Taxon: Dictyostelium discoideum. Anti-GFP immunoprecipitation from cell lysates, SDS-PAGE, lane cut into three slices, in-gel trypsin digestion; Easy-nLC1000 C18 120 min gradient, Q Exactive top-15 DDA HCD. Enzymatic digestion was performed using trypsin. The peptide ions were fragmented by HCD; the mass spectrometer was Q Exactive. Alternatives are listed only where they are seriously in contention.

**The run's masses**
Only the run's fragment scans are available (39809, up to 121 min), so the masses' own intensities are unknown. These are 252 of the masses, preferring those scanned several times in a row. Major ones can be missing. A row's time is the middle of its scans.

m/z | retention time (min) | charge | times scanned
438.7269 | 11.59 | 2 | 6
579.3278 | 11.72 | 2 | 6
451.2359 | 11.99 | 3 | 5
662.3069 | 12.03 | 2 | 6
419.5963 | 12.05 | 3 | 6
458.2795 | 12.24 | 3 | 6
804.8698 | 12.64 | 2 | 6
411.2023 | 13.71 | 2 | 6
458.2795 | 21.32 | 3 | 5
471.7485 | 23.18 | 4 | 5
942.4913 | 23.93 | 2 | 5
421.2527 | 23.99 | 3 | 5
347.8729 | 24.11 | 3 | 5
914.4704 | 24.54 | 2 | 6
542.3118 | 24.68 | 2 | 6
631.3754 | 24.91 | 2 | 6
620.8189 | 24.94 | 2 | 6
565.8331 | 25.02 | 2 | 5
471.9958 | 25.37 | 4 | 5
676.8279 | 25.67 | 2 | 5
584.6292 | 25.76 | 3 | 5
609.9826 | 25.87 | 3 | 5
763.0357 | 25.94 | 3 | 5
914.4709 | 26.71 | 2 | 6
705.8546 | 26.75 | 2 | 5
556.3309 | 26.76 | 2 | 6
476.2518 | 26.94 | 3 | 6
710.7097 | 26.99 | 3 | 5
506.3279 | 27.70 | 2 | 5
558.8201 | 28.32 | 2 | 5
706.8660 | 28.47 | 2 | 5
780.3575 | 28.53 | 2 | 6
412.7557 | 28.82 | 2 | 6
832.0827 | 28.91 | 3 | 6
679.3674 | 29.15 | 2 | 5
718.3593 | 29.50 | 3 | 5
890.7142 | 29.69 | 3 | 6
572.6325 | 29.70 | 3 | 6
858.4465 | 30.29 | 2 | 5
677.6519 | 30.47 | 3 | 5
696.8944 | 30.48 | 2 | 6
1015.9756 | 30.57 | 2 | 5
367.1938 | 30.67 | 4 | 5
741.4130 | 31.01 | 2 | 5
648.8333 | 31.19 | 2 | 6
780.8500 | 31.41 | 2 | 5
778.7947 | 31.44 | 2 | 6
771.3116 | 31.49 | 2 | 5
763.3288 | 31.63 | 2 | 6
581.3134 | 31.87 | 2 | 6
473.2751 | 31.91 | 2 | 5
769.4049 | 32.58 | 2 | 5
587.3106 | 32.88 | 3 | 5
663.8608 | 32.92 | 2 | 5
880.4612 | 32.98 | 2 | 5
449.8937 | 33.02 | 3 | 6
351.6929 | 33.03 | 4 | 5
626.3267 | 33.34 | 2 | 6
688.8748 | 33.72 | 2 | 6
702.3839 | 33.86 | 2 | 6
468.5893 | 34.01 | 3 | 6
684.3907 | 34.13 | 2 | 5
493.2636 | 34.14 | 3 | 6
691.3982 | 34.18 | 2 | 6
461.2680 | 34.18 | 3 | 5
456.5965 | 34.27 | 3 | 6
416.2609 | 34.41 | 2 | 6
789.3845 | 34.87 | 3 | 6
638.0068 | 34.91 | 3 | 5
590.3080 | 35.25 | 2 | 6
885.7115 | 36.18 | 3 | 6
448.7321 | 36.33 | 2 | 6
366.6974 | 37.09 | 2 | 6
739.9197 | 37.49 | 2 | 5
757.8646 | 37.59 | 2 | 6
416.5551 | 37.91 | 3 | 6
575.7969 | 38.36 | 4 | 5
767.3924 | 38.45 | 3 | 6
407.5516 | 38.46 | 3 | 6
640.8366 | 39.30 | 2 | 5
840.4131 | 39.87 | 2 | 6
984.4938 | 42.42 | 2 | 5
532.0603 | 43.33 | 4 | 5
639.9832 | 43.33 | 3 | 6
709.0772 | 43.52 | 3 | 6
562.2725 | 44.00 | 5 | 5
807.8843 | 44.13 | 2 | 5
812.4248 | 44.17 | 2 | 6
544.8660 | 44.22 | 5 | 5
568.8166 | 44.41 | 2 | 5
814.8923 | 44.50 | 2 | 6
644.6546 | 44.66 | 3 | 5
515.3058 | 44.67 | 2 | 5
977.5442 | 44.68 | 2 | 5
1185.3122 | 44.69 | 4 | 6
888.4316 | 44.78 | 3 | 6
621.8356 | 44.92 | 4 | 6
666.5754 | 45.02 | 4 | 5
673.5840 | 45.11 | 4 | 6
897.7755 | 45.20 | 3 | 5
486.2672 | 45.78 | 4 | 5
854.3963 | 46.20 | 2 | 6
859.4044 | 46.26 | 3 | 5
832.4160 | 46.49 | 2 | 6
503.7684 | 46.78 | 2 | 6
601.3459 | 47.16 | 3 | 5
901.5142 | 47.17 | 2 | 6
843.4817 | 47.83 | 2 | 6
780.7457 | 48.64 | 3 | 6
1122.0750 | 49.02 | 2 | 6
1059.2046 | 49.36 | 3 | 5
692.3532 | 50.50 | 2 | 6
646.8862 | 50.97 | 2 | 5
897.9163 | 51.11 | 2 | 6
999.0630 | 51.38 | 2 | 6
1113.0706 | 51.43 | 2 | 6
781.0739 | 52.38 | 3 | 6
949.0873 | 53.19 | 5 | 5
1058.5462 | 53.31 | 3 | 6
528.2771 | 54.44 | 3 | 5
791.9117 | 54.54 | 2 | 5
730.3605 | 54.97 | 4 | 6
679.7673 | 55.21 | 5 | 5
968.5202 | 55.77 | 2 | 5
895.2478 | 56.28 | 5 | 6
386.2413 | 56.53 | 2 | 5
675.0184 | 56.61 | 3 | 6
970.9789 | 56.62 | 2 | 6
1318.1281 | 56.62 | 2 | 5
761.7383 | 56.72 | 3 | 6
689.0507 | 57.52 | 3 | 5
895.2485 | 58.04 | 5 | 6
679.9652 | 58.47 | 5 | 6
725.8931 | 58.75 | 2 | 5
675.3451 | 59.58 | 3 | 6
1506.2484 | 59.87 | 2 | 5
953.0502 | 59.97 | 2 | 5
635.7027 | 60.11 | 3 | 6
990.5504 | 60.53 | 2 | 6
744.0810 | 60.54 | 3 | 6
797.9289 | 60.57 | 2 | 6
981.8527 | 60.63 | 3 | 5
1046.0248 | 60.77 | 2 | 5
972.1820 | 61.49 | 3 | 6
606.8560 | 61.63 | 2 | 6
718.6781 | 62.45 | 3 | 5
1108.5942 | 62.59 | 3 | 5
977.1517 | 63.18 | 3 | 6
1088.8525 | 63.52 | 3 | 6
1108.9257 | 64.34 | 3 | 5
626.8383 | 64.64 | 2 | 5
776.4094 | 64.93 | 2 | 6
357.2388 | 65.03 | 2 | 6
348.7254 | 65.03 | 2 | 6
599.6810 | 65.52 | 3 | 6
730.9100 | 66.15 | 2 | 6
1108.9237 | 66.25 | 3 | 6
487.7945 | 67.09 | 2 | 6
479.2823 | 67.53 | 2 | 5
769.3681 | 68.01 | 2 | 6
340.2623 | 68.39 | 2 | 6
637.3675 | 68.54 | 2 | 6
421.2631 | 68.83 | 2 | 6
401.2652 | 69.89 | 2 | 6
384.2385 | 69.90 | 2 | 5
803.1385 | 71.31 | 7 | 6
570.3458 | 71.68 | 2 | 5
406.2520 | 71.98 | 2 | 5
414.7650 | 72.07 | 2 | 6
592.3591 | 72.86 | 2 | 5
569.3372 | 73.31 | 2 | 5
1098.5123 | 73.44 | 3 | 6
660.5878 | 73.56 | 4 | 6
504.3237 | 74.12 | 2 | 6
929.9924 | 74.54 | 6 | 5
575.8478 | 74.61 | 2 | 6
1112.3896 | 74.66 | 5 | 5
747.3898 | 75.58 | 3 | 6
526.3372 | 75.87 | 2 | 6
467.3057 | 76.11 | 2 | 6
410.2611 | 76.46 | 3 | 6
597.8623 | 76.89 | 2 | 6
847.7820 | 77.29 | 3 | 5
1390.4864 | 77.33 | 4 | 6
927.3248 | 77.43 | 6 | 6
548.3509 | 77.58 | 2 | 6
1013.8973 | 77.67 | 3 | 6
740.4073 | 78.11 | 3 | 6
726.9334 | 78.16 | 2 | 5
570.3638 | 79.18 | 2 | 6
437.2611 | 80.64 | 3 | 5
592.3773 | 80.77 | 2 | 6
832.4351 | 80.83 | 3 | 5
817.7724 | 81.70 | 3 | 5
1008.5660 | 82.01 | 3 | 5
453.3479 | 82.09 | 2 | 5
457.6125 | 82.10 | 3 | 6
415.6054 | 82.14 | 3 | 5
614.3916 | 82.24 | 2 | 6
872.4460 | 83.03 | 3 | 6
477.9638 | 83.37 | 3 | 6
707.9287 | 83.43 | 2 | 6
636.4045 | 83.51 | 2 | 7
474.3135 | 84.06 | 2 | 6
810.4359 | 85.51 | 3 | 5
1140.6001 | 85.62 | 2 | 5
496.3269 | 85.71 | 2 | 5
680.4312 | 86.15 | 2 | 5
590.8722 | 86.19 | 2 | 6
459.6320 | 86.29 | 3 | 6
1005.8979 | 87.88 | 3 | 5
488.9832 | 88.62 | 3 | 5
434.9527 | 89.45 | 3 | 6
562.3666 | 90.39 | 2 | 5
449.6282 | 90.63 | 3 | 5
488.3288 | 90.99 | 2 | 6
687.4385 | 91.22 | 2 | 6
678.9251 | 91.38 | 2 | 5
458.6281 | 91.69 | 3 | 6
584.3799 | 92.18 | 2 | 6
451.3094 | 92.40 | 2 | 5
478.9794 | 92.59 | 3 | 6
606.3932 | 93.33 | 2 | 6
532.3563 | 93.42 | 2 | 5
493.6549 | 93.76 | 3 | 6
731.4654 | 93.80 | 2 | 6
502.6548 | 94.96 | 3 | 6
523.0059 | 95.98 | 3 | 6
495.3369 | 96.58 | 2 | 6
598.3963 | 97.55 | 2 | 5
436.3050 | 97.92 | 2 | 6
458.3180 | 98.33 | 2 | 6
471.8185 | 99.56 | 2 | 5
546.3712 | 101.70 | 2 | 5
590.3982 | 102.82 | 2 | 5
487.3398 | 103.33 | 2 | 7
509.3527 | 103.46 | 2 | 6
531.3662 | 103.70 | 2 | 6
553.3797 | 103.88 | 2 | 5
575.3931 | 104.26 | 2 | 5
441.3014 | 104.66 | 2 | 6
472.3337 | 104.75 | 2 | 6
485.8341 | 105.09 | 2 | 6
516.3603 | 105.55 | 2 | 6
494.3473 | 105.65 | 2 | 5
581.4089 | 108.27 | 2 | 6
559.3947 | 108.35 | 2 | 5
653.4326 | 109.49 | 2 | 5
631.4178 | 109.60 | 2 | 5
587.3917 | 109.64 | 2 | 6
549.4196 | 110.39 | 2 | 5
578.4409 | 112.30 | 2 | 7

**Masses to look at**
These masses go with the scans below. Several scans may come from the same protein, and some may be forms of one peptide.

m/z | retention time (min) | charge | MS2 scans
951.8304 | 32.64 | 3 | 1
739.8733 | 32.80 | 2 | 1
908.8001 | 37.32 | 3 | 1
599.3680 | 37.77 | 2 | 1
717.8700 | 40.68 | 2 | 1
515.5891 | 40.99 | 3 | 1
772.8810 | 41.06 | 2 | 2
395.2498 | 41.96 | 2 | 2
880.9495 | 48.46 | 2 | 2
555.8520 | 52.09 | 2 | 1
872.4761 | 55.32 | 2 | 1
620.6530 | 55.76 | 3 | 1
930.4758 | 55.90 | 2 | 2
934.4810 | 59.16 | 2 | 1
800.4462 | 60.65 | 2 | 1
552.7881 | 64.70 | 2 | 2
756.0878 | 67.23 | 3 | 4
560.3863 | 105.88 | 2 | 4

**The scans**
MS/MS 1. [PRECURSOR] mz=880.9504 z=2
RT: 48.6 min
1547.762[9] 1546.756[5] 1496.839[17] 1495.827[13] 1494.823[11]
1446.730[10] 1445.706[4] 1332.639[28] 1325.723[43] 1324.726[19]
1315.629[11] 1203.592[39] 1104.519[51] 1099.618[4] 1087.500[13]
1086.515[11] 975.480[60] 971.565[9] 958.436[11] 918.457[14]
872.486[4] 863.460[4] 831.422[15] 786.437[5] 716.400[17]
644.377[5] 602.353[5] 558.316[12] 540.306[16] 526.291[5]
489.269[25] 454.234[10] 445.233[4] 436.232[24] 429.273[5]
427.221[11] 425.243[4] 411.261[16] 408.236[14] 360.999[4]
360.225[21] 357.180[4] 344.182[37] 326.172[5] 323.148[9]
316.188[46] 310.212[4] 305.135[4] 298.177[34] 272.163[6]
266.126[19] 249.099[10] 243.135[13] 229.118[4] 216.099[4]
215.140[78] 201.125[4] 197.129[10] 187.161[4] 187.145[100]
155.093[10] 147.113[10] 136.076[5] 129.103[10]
Fragment assignments: {"y1 +K": 147.113, "y3 +NV": 360.225, "y4 +E": 489.269, "y5 +I": 602.353, "y6 +N": 716.400, "y7 +D": 831.422, "y8 +S": 918.457, "y9 +G": 975.480, "y10 +E": 1104.519, "y11 +V": 1203.592, "y12 +E": 1332.639, "y13 +L": 1445.706, "y14 +T": 1546.756, "b2 +TI": 215.140, "b3 +T": 316.188, "b4 +L": 429.273, "b5 +E": 558.316, "y1-H2O": 129.103, "y10-H2O": 1086.515, "y10-NH3": 1087.500, "b2-H2O": 197.129, "b3-H2O": 298.177, "b4-H2O": 411.261, "b5-H2O": 540.306, "a2": 187.145, "EV-CO internal": 201.125, "EV internal": 229.118, "LE internal": 243.135, "TLE-H2O internal": 326.172, "TLE internal": 344.182, "NIE internal": 357.180, "y14 M+1": 1547.762}
Candidate: TITLEVEGSDNIENVK [probable]
Source protein: Ubiquitin-ribosomal protein eL40 fusion protein (ubqB, P14794) (or a close relative)
Likely co-fragmented peptide: HQGLPQEVLNENLLR, charge 2, m/z 880.48; its peaks: b2 266.126, b3 323.148, b4 436.232, y5 644.377, y9 1099.618, y11 1324.726

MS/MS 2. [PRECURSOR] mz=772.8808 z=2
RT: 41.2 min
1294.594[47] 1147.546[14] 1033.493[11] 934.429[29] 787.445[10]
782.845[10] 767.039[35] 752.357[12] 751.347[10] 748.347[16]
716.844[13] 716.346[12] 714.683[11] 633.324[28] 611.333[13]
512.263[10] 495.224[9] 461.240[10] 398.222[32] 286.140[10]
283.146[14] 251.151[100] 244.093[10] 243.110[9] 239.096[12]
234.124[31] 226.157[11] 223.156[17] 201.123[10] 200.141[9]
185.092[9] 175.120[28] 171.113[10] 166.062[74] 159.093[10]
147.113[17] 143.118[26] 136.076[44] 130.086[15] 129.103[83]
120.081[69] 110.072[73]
Fragment assignments: {"y1 +K": 147.113, "y4 +GQE": 461.240, "y6 +TA": 633.324, "y7 +D": 748.347, "y8 +W": 934.429, "y9 +V": 1033.493, "y10 +N": 1147.546, "y11 +F": 1294.594, "y12++ +H": 716.346, "b2 +IH": 251.151, "b3 +F": 398.222, "b4 +N": 512.263, "b5 +V": 611.333, "y1-H2O": 129.103, "y1-NH3": 130.086, "a2": 223.156, "imm H": 110.072, "imm F": 120.081, "imm W": 159.093, "y12++ M+1": 716.844}
Candidate: IHFNVWDTAGQEK [secure]
Source protein: GTP-binding nuclear protein Ran (ranA, P33519)

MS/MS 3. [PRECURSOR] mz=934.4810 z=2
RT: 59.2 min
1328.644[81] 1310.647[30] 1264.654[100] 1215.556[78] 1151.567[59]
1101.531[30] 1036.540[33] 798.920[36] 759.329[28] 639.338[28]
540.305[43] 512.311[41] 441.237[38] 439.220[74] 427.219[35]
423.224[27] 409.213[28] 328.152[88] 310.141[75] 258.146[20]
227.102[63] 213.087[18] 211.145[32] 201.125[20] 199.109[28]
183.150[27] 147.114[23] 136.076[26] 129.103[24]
Fragment assignments: {"y1 +K": 147.114, "y3 +YE": 439.220, "y5 +SL": 639.338, "y10": 1215.556, "y11 +L": 1328.644, "b2 +LP": 211.145, "b4 +ET": 441.237, "b5 +V": 540.305, "y1-H2O": 129.103, "y2-H2O": 258.146, "y9-CH4SO": 1036.540, "y10-CH4SO": 1151.567, "y11-CH4SO": 1264.654, "b4-H2O": 423.224, "a2": 183.150, "a5": 512.311, "PE-CO internal": 199.109, "TV internal": 201.125, "PE internal": 227.102, "PET-H2O internal": 310.141, "PET internal": 328.152, "PETV internal": 427.219, "imm Y": 136.076}
Candidate: LPETVLDSNLM[Oxidation]SLYEK [probable]
Source protein: GTP-binding nuclear protein Ran (ranA, P33519)

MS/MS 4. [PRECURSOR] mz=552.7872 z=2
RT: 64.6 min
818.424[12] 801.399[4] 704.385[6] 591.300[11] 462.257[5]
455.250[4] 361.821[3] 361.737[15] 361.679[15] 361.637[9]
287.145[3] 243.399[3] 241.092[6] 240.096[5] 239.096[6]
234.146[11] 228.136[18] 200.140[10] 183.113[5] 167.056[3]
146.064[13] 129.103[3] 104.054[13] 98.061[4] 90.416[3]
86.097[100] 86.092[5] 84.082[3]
Fragment assignments: {"y2 +SK": 234.146, "y4 +DI": 462.257, "y5 +E": 591.300, "y6 +I": 704.385, "y7 +N": 818.424, "b2 +[Acetyl]-MI": 287.145, "y1-H2O": 129.103, "y7-NH3": 801.399, "a1": 146.064, "IN-CO internal": 200.140, "IN internal": 228.136, "imm K-NH3": 84.082, "imm L/I": 86.097, "imm M": 104.054}
Candidate: [Acetyl]-MINIEDISK [secure]
Source protein: Calcium up-regulated protein B (cupB, Q7Z203) (or a close relative)

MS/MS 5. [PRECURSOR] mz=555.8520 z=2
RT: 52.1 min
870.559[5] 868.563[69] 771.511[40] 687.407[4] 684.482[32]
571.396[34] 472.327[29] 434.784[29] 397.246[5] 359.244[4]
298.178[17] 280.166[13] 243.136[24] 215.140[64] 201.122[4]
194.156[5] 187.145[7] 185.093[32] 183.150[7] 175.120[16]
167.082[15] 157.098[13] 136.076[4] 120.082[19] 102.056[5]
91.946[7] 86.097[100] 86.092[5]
Fragment assignments: {"y1 +R": 175.120, "y3 +LA": 359.244, "y4 +I": 472.327, "y5 +V": 571.396, "y6 +L": 684.482, "y7 +S": 771.511, "y8 +P": 868.563, "y8++": 434.784, "b2 +IE": 243.136, "a2": 215.140, "PS-CO internal": 157.098, "PS-H2O internal": 167.082, "PS internal": 185.093, "PSL-H2O internal": 280.166, "PSL internal": 298.178, "PSLV internal": 397.246, "imm L/I": 86.097, "imm E": 102.056}
Candidate: IEPSLVILAR [secure]
Source protein: Ubiquitin-ribosomal protein eL40 fusion protein (ubqB, P14794)

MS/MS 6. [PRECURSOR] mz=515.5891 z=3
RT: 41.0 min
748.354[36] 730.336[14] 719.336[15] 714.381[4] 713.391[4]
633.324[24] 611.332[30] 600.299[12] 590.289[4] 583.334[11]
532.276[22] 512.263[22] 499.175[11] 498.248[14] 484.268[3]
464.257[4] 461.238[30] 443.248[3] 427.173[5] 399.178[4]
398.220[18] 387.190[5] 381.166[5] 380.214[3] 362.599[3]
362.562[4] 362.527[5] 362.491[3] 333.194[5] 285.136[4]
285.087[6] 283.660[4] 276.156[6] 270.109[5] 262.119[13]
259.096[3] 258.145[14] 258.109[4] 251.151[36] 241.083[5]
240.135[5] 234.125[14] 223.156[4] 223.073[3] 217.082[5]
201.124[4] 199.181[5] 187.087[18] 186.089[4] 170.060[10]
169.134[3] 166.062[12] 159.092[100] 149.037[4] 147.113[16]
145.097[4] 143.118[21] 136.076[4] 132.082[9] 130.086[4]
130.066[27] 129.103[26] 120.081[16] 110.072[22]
Same neutral mass as scan 2, at another charge and at about the same time. The peaks in common include scan 2's b2, b3, b4, b5, y1, y4, y6 and y7.
Fragment assignments: {"y1 +K": 147.113, "y2 +E": 276.156, "y4 +GQ": 461.238, "y5 +A": 532.276, "y6 +T": 633.324, "y7 +D": 748.354, "b2 +IH": 251.151, "b3 +F": 398.220, "b4 +N": 512.263, "b5 +V": 611.332, "y1-H2O": 129.103, "y1-NH3": 130.086, "y2-H2O": 258.145, "y3-NH3": 387.190, "y7-H2O": 730.336, "b3-H2O": 380.214, "b8-H2O++": 498.248, "a2": 223.156, "a4": 484.268, "a5": 583.334, "GQ internal": 186.089, "DT internal": 217.082, "FN-CO internal": 234.125, "QE internal": 258.109, "FN internal": 262.119, "HF internal": 285.136, "HFN internal": 399.178, "imm H": 110.072, "imm F": 120.081, "imm W": 159.092}
Candidate: IHFNVWDTAGQEK [probable]
Source protein: GTP-binding nuclear protein Ran (ranA, P33519)

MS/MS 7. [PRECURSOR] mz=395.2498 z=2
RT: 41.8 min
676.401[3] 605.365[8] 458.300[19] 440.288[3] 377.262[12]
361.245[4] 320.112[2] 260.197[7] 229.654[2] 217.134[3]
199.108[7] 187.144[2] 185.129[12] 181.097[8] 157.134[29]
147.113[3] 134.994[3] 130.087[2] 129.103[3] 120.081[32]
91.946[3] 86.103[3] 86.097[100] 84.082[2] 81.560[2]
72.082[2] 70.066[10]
Fragment assignments: {"y1 +K": 147.113, "y2 +I": 260.197, "y3 +T": 361.245, "y4 +P": 458.300, "y4++": 229.654, "y5 +F": 605.365, "y6 +A": 676.401, "b2 +LA": 185.129, "y1-H2O": 129.103, "y1-NH3": 130.087, "y4-H2O": 440.288, "a2": 157.134, "PT-H2O internal": 181.097, "PT internal": 199.108, "imm P": 70.066, "imm K-NH3": 84.082, "imm L/I": 86.097, "imm F": 120.081}
Candidate: LAFPTIK [secure]
Source protein: Calcium up-regulated protein B (cupB, Q7Z203) (or a close relative)

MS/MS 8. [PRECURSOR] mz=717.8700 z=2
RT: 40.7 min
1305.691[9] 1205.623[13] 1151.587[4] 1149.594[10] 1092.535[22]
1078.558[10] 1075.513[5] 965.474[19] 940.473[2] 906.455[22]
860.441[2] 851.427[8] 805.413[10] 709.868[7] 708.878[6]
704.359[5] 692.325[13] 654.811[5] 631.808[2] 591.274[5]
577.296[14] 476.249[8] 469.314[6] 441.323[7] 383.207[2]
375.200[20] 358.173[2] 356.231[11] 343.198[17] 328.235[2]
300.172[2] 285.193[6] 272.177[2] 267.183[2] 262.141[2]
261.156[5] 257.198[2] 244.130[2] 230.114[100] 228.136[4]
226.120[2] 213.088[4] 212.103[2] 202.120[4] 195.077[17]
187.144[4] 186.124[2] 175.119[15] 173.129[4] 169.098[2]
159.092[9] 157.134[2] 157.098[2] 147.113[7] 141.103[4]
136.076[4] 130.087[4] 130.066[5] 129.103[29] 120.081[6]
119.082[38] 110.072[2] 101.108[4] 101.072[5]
Fragment assignments: {"y1 +K": 147.113, "y2 +N": 261.156, "y3 +N": 375.200, "y4 +T": 476.249, "y5 +T": 577.296, "y6 +D": 692.325, "y7 +I": 805.413, "y8 +T": 906.455, "y9 +W": 1092.535, "y10 +I": 1205.623, "b2 +TQ": 230.114, "b3 +I": 343.198, "y1-H2O": 129.103, "y1-NH3": 130.087, "y2-NH3": 244.130, "y3-NH3": 358.173, "y9-NH3": 1075.513, "b2-H2O": 212.103, "b2-NH3": 213.088, "a2": 202.120, "IW-CO internal": 272.177, "IW internal": 300.172, "imm Q": 101.072, "imm K": 101.108, "imm W": 159.092}
Candidate: TQIWTIDTTNNK [secure]
Source protein: Calcium up-regulated protein B (cupB, Q7Z203) (or a close relative)
Likely co-fragmented peptide: KGVAINFITDAER, charge 2, m/z 717.40; its peaks: y1 175.119, b2 186.124, b3 285.193, b4 356.231, b5 469.314, y5 591.274, y6 704.359, y7 851.427, y8 965.474, y9 1078.558, y10 1149.594, y12 1305.691

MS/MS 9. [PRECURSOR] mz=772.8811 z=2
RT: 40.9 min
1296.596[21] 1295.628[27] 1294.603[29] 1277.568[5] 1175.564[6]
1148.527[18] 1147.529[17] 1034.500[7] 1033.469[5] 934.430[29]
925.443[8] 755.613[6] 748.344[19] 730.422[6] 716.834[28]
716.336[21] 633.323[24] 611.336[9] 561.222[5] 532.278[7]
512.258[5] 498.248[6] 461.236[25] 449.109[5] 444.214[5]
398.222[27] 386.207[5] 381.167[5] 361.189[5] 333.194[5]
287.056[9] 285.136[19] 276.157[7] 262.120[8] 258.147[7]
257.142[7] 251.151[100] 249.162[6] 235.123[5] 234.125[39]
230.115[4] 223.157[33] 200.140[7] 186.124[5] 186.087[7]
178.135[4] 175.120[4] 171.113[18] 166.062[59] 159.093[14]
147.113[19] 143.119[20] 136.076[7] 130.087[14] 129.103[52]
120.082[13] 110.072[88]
Same precursor as scan 2 and at about the same time. Shared peaks include that scan's y1, y4, y6, y7, y8, y10, y11 and y12++.
Fragment assignments: {"y1 +K": 147.113, "y2 +E": 276.157, "y4 +GQ": 461.236, "y5 +A": 532.278, "y6 +T": 633.323, "y7 +D": 748.344, "y8 +W": 934.430, "y10 +NV": 1147.529, "y11 +F": 1294.603, "y12++ +H": 716.336, "b2 +IH": 251.151, "b3 +F": 398.222, "b4 +N": 512.258, "b5 +V": 611.336, "y1-H2O": 129.103, "y1-NH3": 130.087, "y2-H2O": 258.147, "y3-H2O": 386.207, "y4-NH3": 444.214, "y11-NH3": 1277.568, "b8-H2O++": 498.248, "a2": 223.157, "GQ internal": 186.087, "TAG internal": 230.115, "FN-CO internal": 234.125, "HF-CO internal": 257.142, "FN internal": 262.120, "HF internal": 285.136, "FNV internal": 361.189, "imm H": 110.072, "imm F": 120.082, "imm W": 159.093, "y12++ M+1": 716.834, "y10 M+1": 1148.527}
Candidate: IHFNVWDTAGQEK [secure]
Source protein: GTP-binding nuclear protein Ran (ranA, P33519)

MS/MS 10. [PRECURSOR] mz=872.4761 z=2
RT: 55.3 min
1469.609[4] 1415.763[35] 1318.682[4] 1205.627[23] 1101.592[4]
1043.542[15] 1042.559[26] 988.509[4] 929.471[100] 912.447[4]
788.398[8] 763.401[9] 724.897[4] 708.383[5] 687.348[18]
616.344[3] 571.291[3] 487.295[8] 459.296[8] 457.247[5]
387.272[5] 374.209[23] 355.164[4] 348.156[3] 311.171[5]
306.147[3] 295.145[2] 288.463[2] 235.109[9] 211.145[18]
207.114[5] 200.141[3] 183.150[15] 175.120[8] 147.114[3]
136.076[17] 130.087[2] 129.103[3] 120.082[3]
Fragment assignments: {"y1 +R": 175.120, "y3 +VL": 387.272, "y5 +ND": 616.344, "y8 +PSE": 929.471, "y9 +L": 1042.559, "y10 +Y": 1205.627, "y12 +PL": 1415.763, "y12++": 708.383, "y8-NH3": 912.447, "y13-H2O++": 763.401, "b3-H2O": 311.171, "PL-CO internal": 183.150, "PL internal": 211.145, "PLY internal": 374.209, "PLYL internal": 487.295, "imm Y": 136.076}
Candidate: ISQPLYLPSENDVLR [secure]
Source protein: Guanine nucleotide-binding protein alpha-1 subunit (gpaA, P16894)

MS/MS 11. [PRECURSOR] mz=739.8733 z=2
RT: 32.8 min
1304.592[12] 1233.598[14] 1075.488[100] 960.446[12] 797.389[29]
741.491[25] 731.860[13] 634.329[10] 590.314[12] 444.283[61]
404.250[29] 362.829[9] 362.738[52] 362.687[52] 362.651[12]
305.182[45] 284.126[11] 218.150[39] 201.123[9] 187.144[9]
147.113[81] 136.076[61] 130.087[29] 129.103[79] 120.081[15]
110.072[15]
Fragment assignments: {"y1 +K": 147.113, "y2 +A": 218.150, "y3 +S": 305.182, "y4 +V": 404.250, "b5": 634.329, "b6 +Y": 797.389, "b7 +Y": 960.446, "b8 +D": 1075.488, "y1-H2O": 129.103, "y1-NH3": 130.087, "y2-NH3": 201.123, "imm Y": 136.076}
Candidate: RYNLSYYDVSAK [secure]
Source protein: GTP-binding nuclear protein Ran (ranA, P33519)

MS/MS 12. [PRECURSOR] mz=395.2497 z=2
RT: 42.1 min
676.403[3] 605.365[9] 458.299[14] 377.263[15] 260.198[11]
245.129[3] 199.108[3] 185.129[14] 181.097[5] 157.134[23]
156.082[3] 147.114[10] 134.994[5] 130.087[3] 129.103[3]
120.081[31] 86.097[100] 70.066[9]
The same precursor as scan 7 and at about the same time. Recurring here: scan 7's b2, y1, y2, y4, y5 and y6.
Fragment assignments: {"y1 +K": 147.114, "y2 +I": 260.198, "y4 +PT": 458.299, "y5 +F": 605.365, "y6 +A": 676.403, "b2 +LA": 185.129, "y1-H2O": 129.103, "y1-NH3": 130.087, "a2": 157.134, "PT-H2O internal": 181.097, "PT internal": 199.108, "FP internal": 245.129, "imm P": 70.066, "imm L/I": 86.097, "imm F": 120.081}
Candidate: LAFPTIK [secure]
Source protein: Calcium up-regulated protein B (cupB, Q7Z203) (or a close relative)

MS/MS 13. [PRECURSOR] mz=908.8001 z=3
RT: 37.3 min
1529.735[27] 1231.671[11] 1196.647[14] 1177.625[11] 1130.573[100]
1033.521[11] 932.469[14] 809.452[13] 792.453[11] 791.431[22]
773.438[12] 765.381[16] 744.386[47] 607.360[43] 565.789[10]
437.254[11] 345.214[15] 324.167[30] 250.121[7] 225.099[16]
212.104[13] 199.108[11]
Fragment assignments: {"y3 +PTK": 345.214, "y7": 744.386, "y9 +ST": 932.469, "y10 +T": 1033.521, "y11 +P": 1130.573, "y11++": 565.789, "y15": 1529.735, "y15++": 765.381, "b2 +SH": 225.099, "b3 +V": 324.167, "b4 +L": 437.254, "b6 +GI": 607.360, "b8 +TT": 809.452, "b8-H2O": 791.431, "b12-H2O": 1177.625, "TP internal": 199.108, "PN internal": 212.104}
Candidate: SHVLGITTPTSTPNSTPTSTPNSTPTK [probable]
Source protein: Uncharacterized protein (DDB_G0292650, Q54CW9)

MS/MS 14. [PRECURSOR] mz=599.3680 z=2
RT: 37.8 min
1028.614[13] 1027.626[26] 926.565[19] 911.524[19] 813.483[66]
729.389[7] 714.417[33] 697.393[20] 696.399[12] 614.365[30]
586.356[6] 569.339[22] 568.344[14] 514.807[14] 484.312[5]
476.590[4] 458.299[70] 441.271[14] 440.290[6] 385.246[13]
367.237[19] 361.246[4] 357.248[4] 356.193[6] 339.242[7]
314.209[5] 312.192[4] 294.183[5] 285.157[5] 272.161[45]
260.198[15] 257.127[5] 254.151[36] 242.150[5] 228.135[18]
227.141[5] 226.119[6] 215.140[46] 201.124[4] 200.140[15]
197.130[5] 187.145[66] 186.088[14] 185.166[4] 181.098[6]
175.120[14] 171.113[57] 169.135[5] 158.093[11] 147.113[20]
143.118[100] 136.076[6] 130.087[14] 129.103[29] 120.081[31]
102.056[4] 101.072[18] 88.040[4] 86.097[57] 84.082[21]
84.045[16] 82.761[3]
Fragment assignments: {"y1 +K": 147.113, "y2 +L": 260.198, "y3 +T": 361.246, "y4 +P": 458.299, "y5 +Q": 586.356, "y6 +Q": 714.417, "y7 +V": 813.483, "y8 +L": 926.565, "y9 +T": 1027.626, "b2 +AV": 171.113, "b3 +T": 272.161, "b4 +L": 385.246, "b5 +V": 484.312, "y1-H2O": 129.103, "y1-NH3": 130.087, "y4-H2O": 440.290, "y4-NH3": 441.271, "y5-H2O": 568.344, "y6-H2O": 696.399, "y6-NH3": 697.393, "b3-H2O": 254.151, "b4-H2O": 367.237, "a2": 143.118, "a4": 357.248, "TL-CO internal": 187.145, "TL-H2O internal": 197.130, "VQ-CO internal": 200.140, "VT internal": 201.124, "TL internal": 215.140, "QP internal": 226.119, "VQ internal": 228.135, "QQ internal": 257.127, "PTL-H2O internal": 294.183, "PTL internal": 312.192, "VTL internal": 314.209, "VQQ internal": 356.193, "imm Q-NH3": 84.045, "imm K-NH3": 84.082, "imm L/I": 86.097, "imm Q": 101.072}
Candidate: AVTLVQQPTLK [secure]
Source protein: GTP-binding nuclear protein Ran (ranA, P33519)

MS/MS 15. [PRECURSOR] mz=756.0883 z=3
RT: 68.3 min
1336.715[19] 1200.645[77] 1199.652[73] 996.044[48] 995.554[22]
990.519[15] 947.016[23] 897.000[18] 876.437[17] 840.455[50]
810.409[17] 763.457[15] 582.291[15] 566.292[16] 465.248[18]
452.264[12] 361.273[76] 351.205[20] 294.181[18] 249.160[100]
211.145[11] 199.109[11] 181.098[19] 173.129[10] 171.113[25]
Fragment assignments: {"y3 +FGK": 351.205, "y4 +N": 465.248, "y5 +T": 566.292, "y7 +FY": 876.437, "y10 +PLI": 1199.652, "y11 +H": 1336.715, "y17++": 947.016, "y18++ +P": 995.554, "a2": 249.160, "LG internal": 171.113, "PT-H2O internal": 181.098, "PT internal": 199.109, "IP internal": 211.145}
Candidate: YIPTLGVSVHPLIFYTNFGK [probable]
Source protein: GTP-binding nuclear protein Ran (ranA, P33519)

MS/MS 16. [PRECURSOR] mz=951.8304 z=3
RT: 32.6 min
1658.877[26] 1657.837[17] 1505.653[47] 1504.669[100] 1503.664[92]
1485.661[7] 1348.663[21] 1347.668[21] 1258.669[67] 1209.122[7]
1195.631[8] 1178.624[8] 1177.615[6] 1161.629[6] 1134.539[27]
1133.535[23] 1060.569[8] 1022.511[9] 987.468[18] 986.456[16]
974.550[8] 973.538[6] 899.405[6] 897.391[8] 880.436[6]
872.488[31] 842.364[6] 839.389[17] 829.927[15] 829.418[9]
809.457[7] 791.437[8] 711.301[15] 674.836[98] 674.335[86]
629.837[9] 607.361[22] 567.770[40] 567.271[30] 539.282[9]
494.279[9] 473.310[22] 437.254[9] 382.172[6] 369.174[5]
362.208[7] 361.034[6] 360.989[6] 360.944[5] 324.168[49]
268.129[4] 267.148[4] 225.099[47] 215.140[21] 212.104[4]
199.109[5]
Fragment assignments: {"y4": 473.310, "y8": 872.488, "y9 +T": 973.538, "y10 +S": 1060.569, "y11 +T": 1161.629, "y12 +P": 1258.669, "y12++": 629.837, "y16": 1657.837, "y16++": 829.418, "y20++": 1022.511, "b2 +SH": 225.099, "b3 +V": 324.168, "b4 +L": 437.254, "b5 +G": 494.279, "b6 +I": 607.361, "b8 +TT": 809.457, "b12": 1195.631, "b8-H2O": 791.437, "b12-H2O": 1177.615, "y16++ M+1": 829.927, "y9 M+1": 974.550, "b12-H2O M+1": 1178.624}
Candidate: SHVLGITTPTSTPNSTPTSTPNSTPTKK with an M+1 precursor [uncertain]; or SHVLGITTPTSTPN[Deamidated]STPTSTPNSTPTKK [outside chance]
Source protein: Uncharacterized protein (DDB_G0292650, Q54CW9)

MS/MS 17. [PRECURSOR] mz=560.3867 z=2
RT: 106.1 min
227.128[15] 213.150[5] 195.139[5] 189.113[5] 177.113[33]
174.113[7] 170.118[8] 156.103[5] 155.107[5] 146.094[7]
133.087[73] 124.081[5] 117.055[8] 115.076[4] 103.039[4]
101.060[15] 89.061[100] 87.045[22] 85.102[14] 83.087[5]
Fragment assignments: none
Candidate: no reliable match

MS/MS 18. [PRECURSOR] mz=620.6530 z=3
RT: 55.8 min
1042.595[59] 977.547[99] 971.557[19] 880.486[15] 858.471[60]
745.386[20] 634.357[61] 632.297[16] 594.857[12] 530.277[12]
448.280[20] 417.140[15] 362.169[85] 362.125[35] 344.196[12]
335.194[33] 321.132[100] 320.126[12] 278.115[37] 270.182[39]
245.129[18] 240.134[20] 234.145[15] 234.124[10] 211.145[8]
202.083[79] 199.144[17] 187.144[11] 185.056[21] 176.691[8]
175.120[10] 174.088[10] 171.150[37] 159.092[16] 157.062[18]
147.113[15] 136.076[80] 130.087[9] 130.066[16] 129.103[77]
Fragment assignments: {"y1 +K": 147.113, "y2 +S": 234.145, "y3 +T": 335.194, "y4 +L": 448.280, "y5 +W": 634.357, "y7 +FV": 880.486, "y8 +P": 977.547, "b2 +SN": 202.083, "y1-H2O": 129.103, "y1-NH3": 130.087, "b2-NH3": 185.056, "a2": 174.088, "PFV internal": 344.196, "PFVW internal": 530.277, "imm Y": 136.076}
Candidate: SNYNFEKPFVWLTSK [secure]
Source protein: GTP-binding nuclear protein Ran (ranA, P33519)

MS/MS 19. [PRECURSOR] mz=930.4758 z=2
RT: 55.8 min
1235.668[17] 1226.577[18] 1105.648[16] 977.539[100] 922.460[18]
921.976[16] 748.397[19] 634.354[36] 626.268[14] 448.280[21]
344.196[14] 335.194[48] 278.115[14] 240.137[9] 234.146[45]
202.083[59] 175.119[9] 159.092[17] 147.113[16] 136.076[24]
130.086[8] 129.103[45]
The same neutral mass as scan 18, at another charge and at about the same time. The peaks in common include scan 18's b2, y1, y2, y3, y4, y5 and y8.
Fragment assignments: {"y1 +K": 147.113, "y2 +S": 234.146, "y3 +T": 335.194, "y4 +L": 448.280, "y5 +W": 634.354, "y8 +PFV": 977.539, "y9 +K": 1105.648, "y12++ +NFE": 748.397, "b2 +SN": 202.083, "b5 +YNF": 626.268, "b10": 1226.577, "y1-H2O": 129.103, "y1-NH3": 130.086, "NY internal": 278.115, "PFV internal": 344.196, "imm Y": 136.076, "imm W": 159.092}
Candidate: SNYNFEKPFVWLTSK [secure]
Source protein: GTP-binding nuclear protein Ran (ranA, P33519)

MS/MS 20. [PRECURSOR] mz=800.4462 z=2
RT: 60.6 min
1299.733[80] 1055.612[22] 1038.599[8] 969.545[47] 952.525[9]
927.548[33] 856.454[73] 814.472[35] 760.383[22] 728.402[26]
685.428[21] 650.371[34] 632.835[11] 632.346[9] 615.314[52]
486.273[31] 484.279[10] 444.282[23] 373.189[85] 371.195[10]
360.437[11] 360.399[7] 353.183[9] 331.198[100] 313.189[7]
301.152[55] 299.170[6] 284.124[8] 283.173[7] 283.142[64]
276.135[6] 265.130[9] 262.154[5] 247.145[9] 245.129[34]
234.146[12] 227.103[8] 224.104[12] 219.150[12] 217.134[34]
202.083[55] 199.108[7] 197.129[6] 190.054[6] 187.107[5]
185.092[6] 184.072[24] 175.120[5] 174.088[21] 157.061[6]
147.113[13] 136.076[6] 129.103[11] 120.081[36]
Fragment assignments: {"y1 +K": 147.113, "y2 +S": 234.146, "y3 +P": 331.198, "y4 +I": 444.282, "y6 +LQ": 685.428, "y7 +E": 814.472, "y8 +I": 927.548, "y9 +Q": 1055.612, "y11 +PF": 1299.733, "y11++": 650.371, "b2 +NS": 202.083, "b3 +V": 301.152, "y1-H2O": 129.103, "y3-H2O": 313.189, "b2-H2O": 184.072, "b3-H2O": 283.142, "b3-NH3": 284.124, "a2": 174.088, "PS internal": 185.092, "SV internal": 187.107, "VP internal": 197.129, "PF-CO internal": 217.134, "PF internal": 245.129, "FQ internal": 276.135, "QIE-H2O internal": 353.183, "QIE internal": 371.195, "PFQ internal": 373.189, "QIEL internal": 484.279, "PFQI internal": 486.273, "PFQIE internal": 615.314, "PFQIEL internal": 728.402, "imm F": 120.081}
Candidate: NSVPFQIELQIPSK [secure]
Source protein: Uncharacterized protein (DDB_G0292650, Q54CW9)

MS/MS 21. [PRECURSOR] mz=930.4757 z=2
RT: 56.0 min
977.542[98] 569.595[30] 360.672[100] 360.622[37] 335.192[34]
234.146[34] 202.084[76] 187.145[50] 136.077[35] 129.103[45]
Same precursor as scan 19 and at about the same time. The peaks in common include that scan's b2, y2, y3 and y8.
Fragment assignments: {"y2 +SK": 234.146, "y3 +T": 335.192, "y8": 977.542, "b2 +SN": 202.084, "y1-H2O": 129.103, "imm Y": 136.077}
Candidate: SNYNFEKPFVWLTSK [probable]
Source protein: GTP-binding nuclear protein Ran (ranA, P33519)

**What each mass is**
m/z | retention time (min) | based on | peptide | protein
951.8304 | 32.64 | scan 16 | SHVLGITTPTSTPNSTPTSTPNSTPTKK with an M+1 precursor (uncertain) | Uncharacterized protein (Q54CW9)
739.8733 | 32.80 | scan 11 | RYNLSYYDVSAK | ranA
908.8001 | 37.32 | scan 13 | SHVLGITTPTSTPNSTPTSTPNSTPTK | Uncharacterized protein (Q54CW9)
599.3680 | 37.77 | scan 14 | AVTLVQQPTLK | ranA
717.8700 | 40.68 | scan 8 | TQIWTIDTTNNK | cupB (or a close relative)
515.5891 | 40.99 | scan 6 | IHFNVWDTAGQEK | ranA
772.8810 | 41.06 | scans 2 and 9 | IHFNVWDTAGQEK | ranA
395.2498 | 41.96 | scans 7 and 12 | LAFPTIK | cupB (or a close relative)
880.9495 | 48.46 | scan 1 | TITLEVEGSDNIENVK | ubqB (or a close relative)
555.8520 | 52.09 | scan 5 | IEPSLVILAR | ubqB
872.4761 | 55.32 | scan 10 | ISQPLYLPSENDVLR | gpaA
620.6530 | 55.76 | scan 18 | SNYNFEKPFVWLTSK | ranA
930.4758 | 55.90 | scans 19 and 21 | SNYNFEKPFVWLTSK | ranA
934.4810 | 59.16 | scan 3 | LPETVLDSNLM[Oxidation]SLYEK | ranA
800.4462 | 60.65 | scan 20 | NSVPFQIELQIPSK | Uncharacterized protein (Q54CW9)
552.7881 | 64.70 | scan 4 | [Acetyl]-MINIEDISK | cupB (or a close relative)
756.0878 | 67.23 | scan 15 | YIPTLGVSVHPLIFYTNFGK | ranA
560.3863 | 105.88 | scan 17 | not assigned | -

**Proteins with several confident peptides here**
- Scans 1 and 5: 2 peptides of Ubiquitin-ribosomal protein eL40 fusion protein (ubqB, P14794). These scans cover residues 12-27 and 77-86 of its 128 residues. 1 of the peptides could also come from a close relative.
- Scans 2, 3, 6, 9, 11, 14, 15, 18, 19 and 21: 6 peptides of GTP-binding nuclear protein Ran (ranA, P33519). These scans cover residues 35-67, 137-163 and 169-195 of its 212 residues.
- Scans 4, 7, 8 and 12: 3 peptides of Calcium up-regulated protein B (cupB, Q7Z203). These scans cover residues 1-9, 101-112 and 648-654 of its 769 residues. Each could also come from a close relative.
- Scans 13, 16 and 20: 3 peptides of Uncharacterized protein (DDB_G0292650, Q54CW9). These scans cover residues 66-93 and 198-211 of its 257 residues.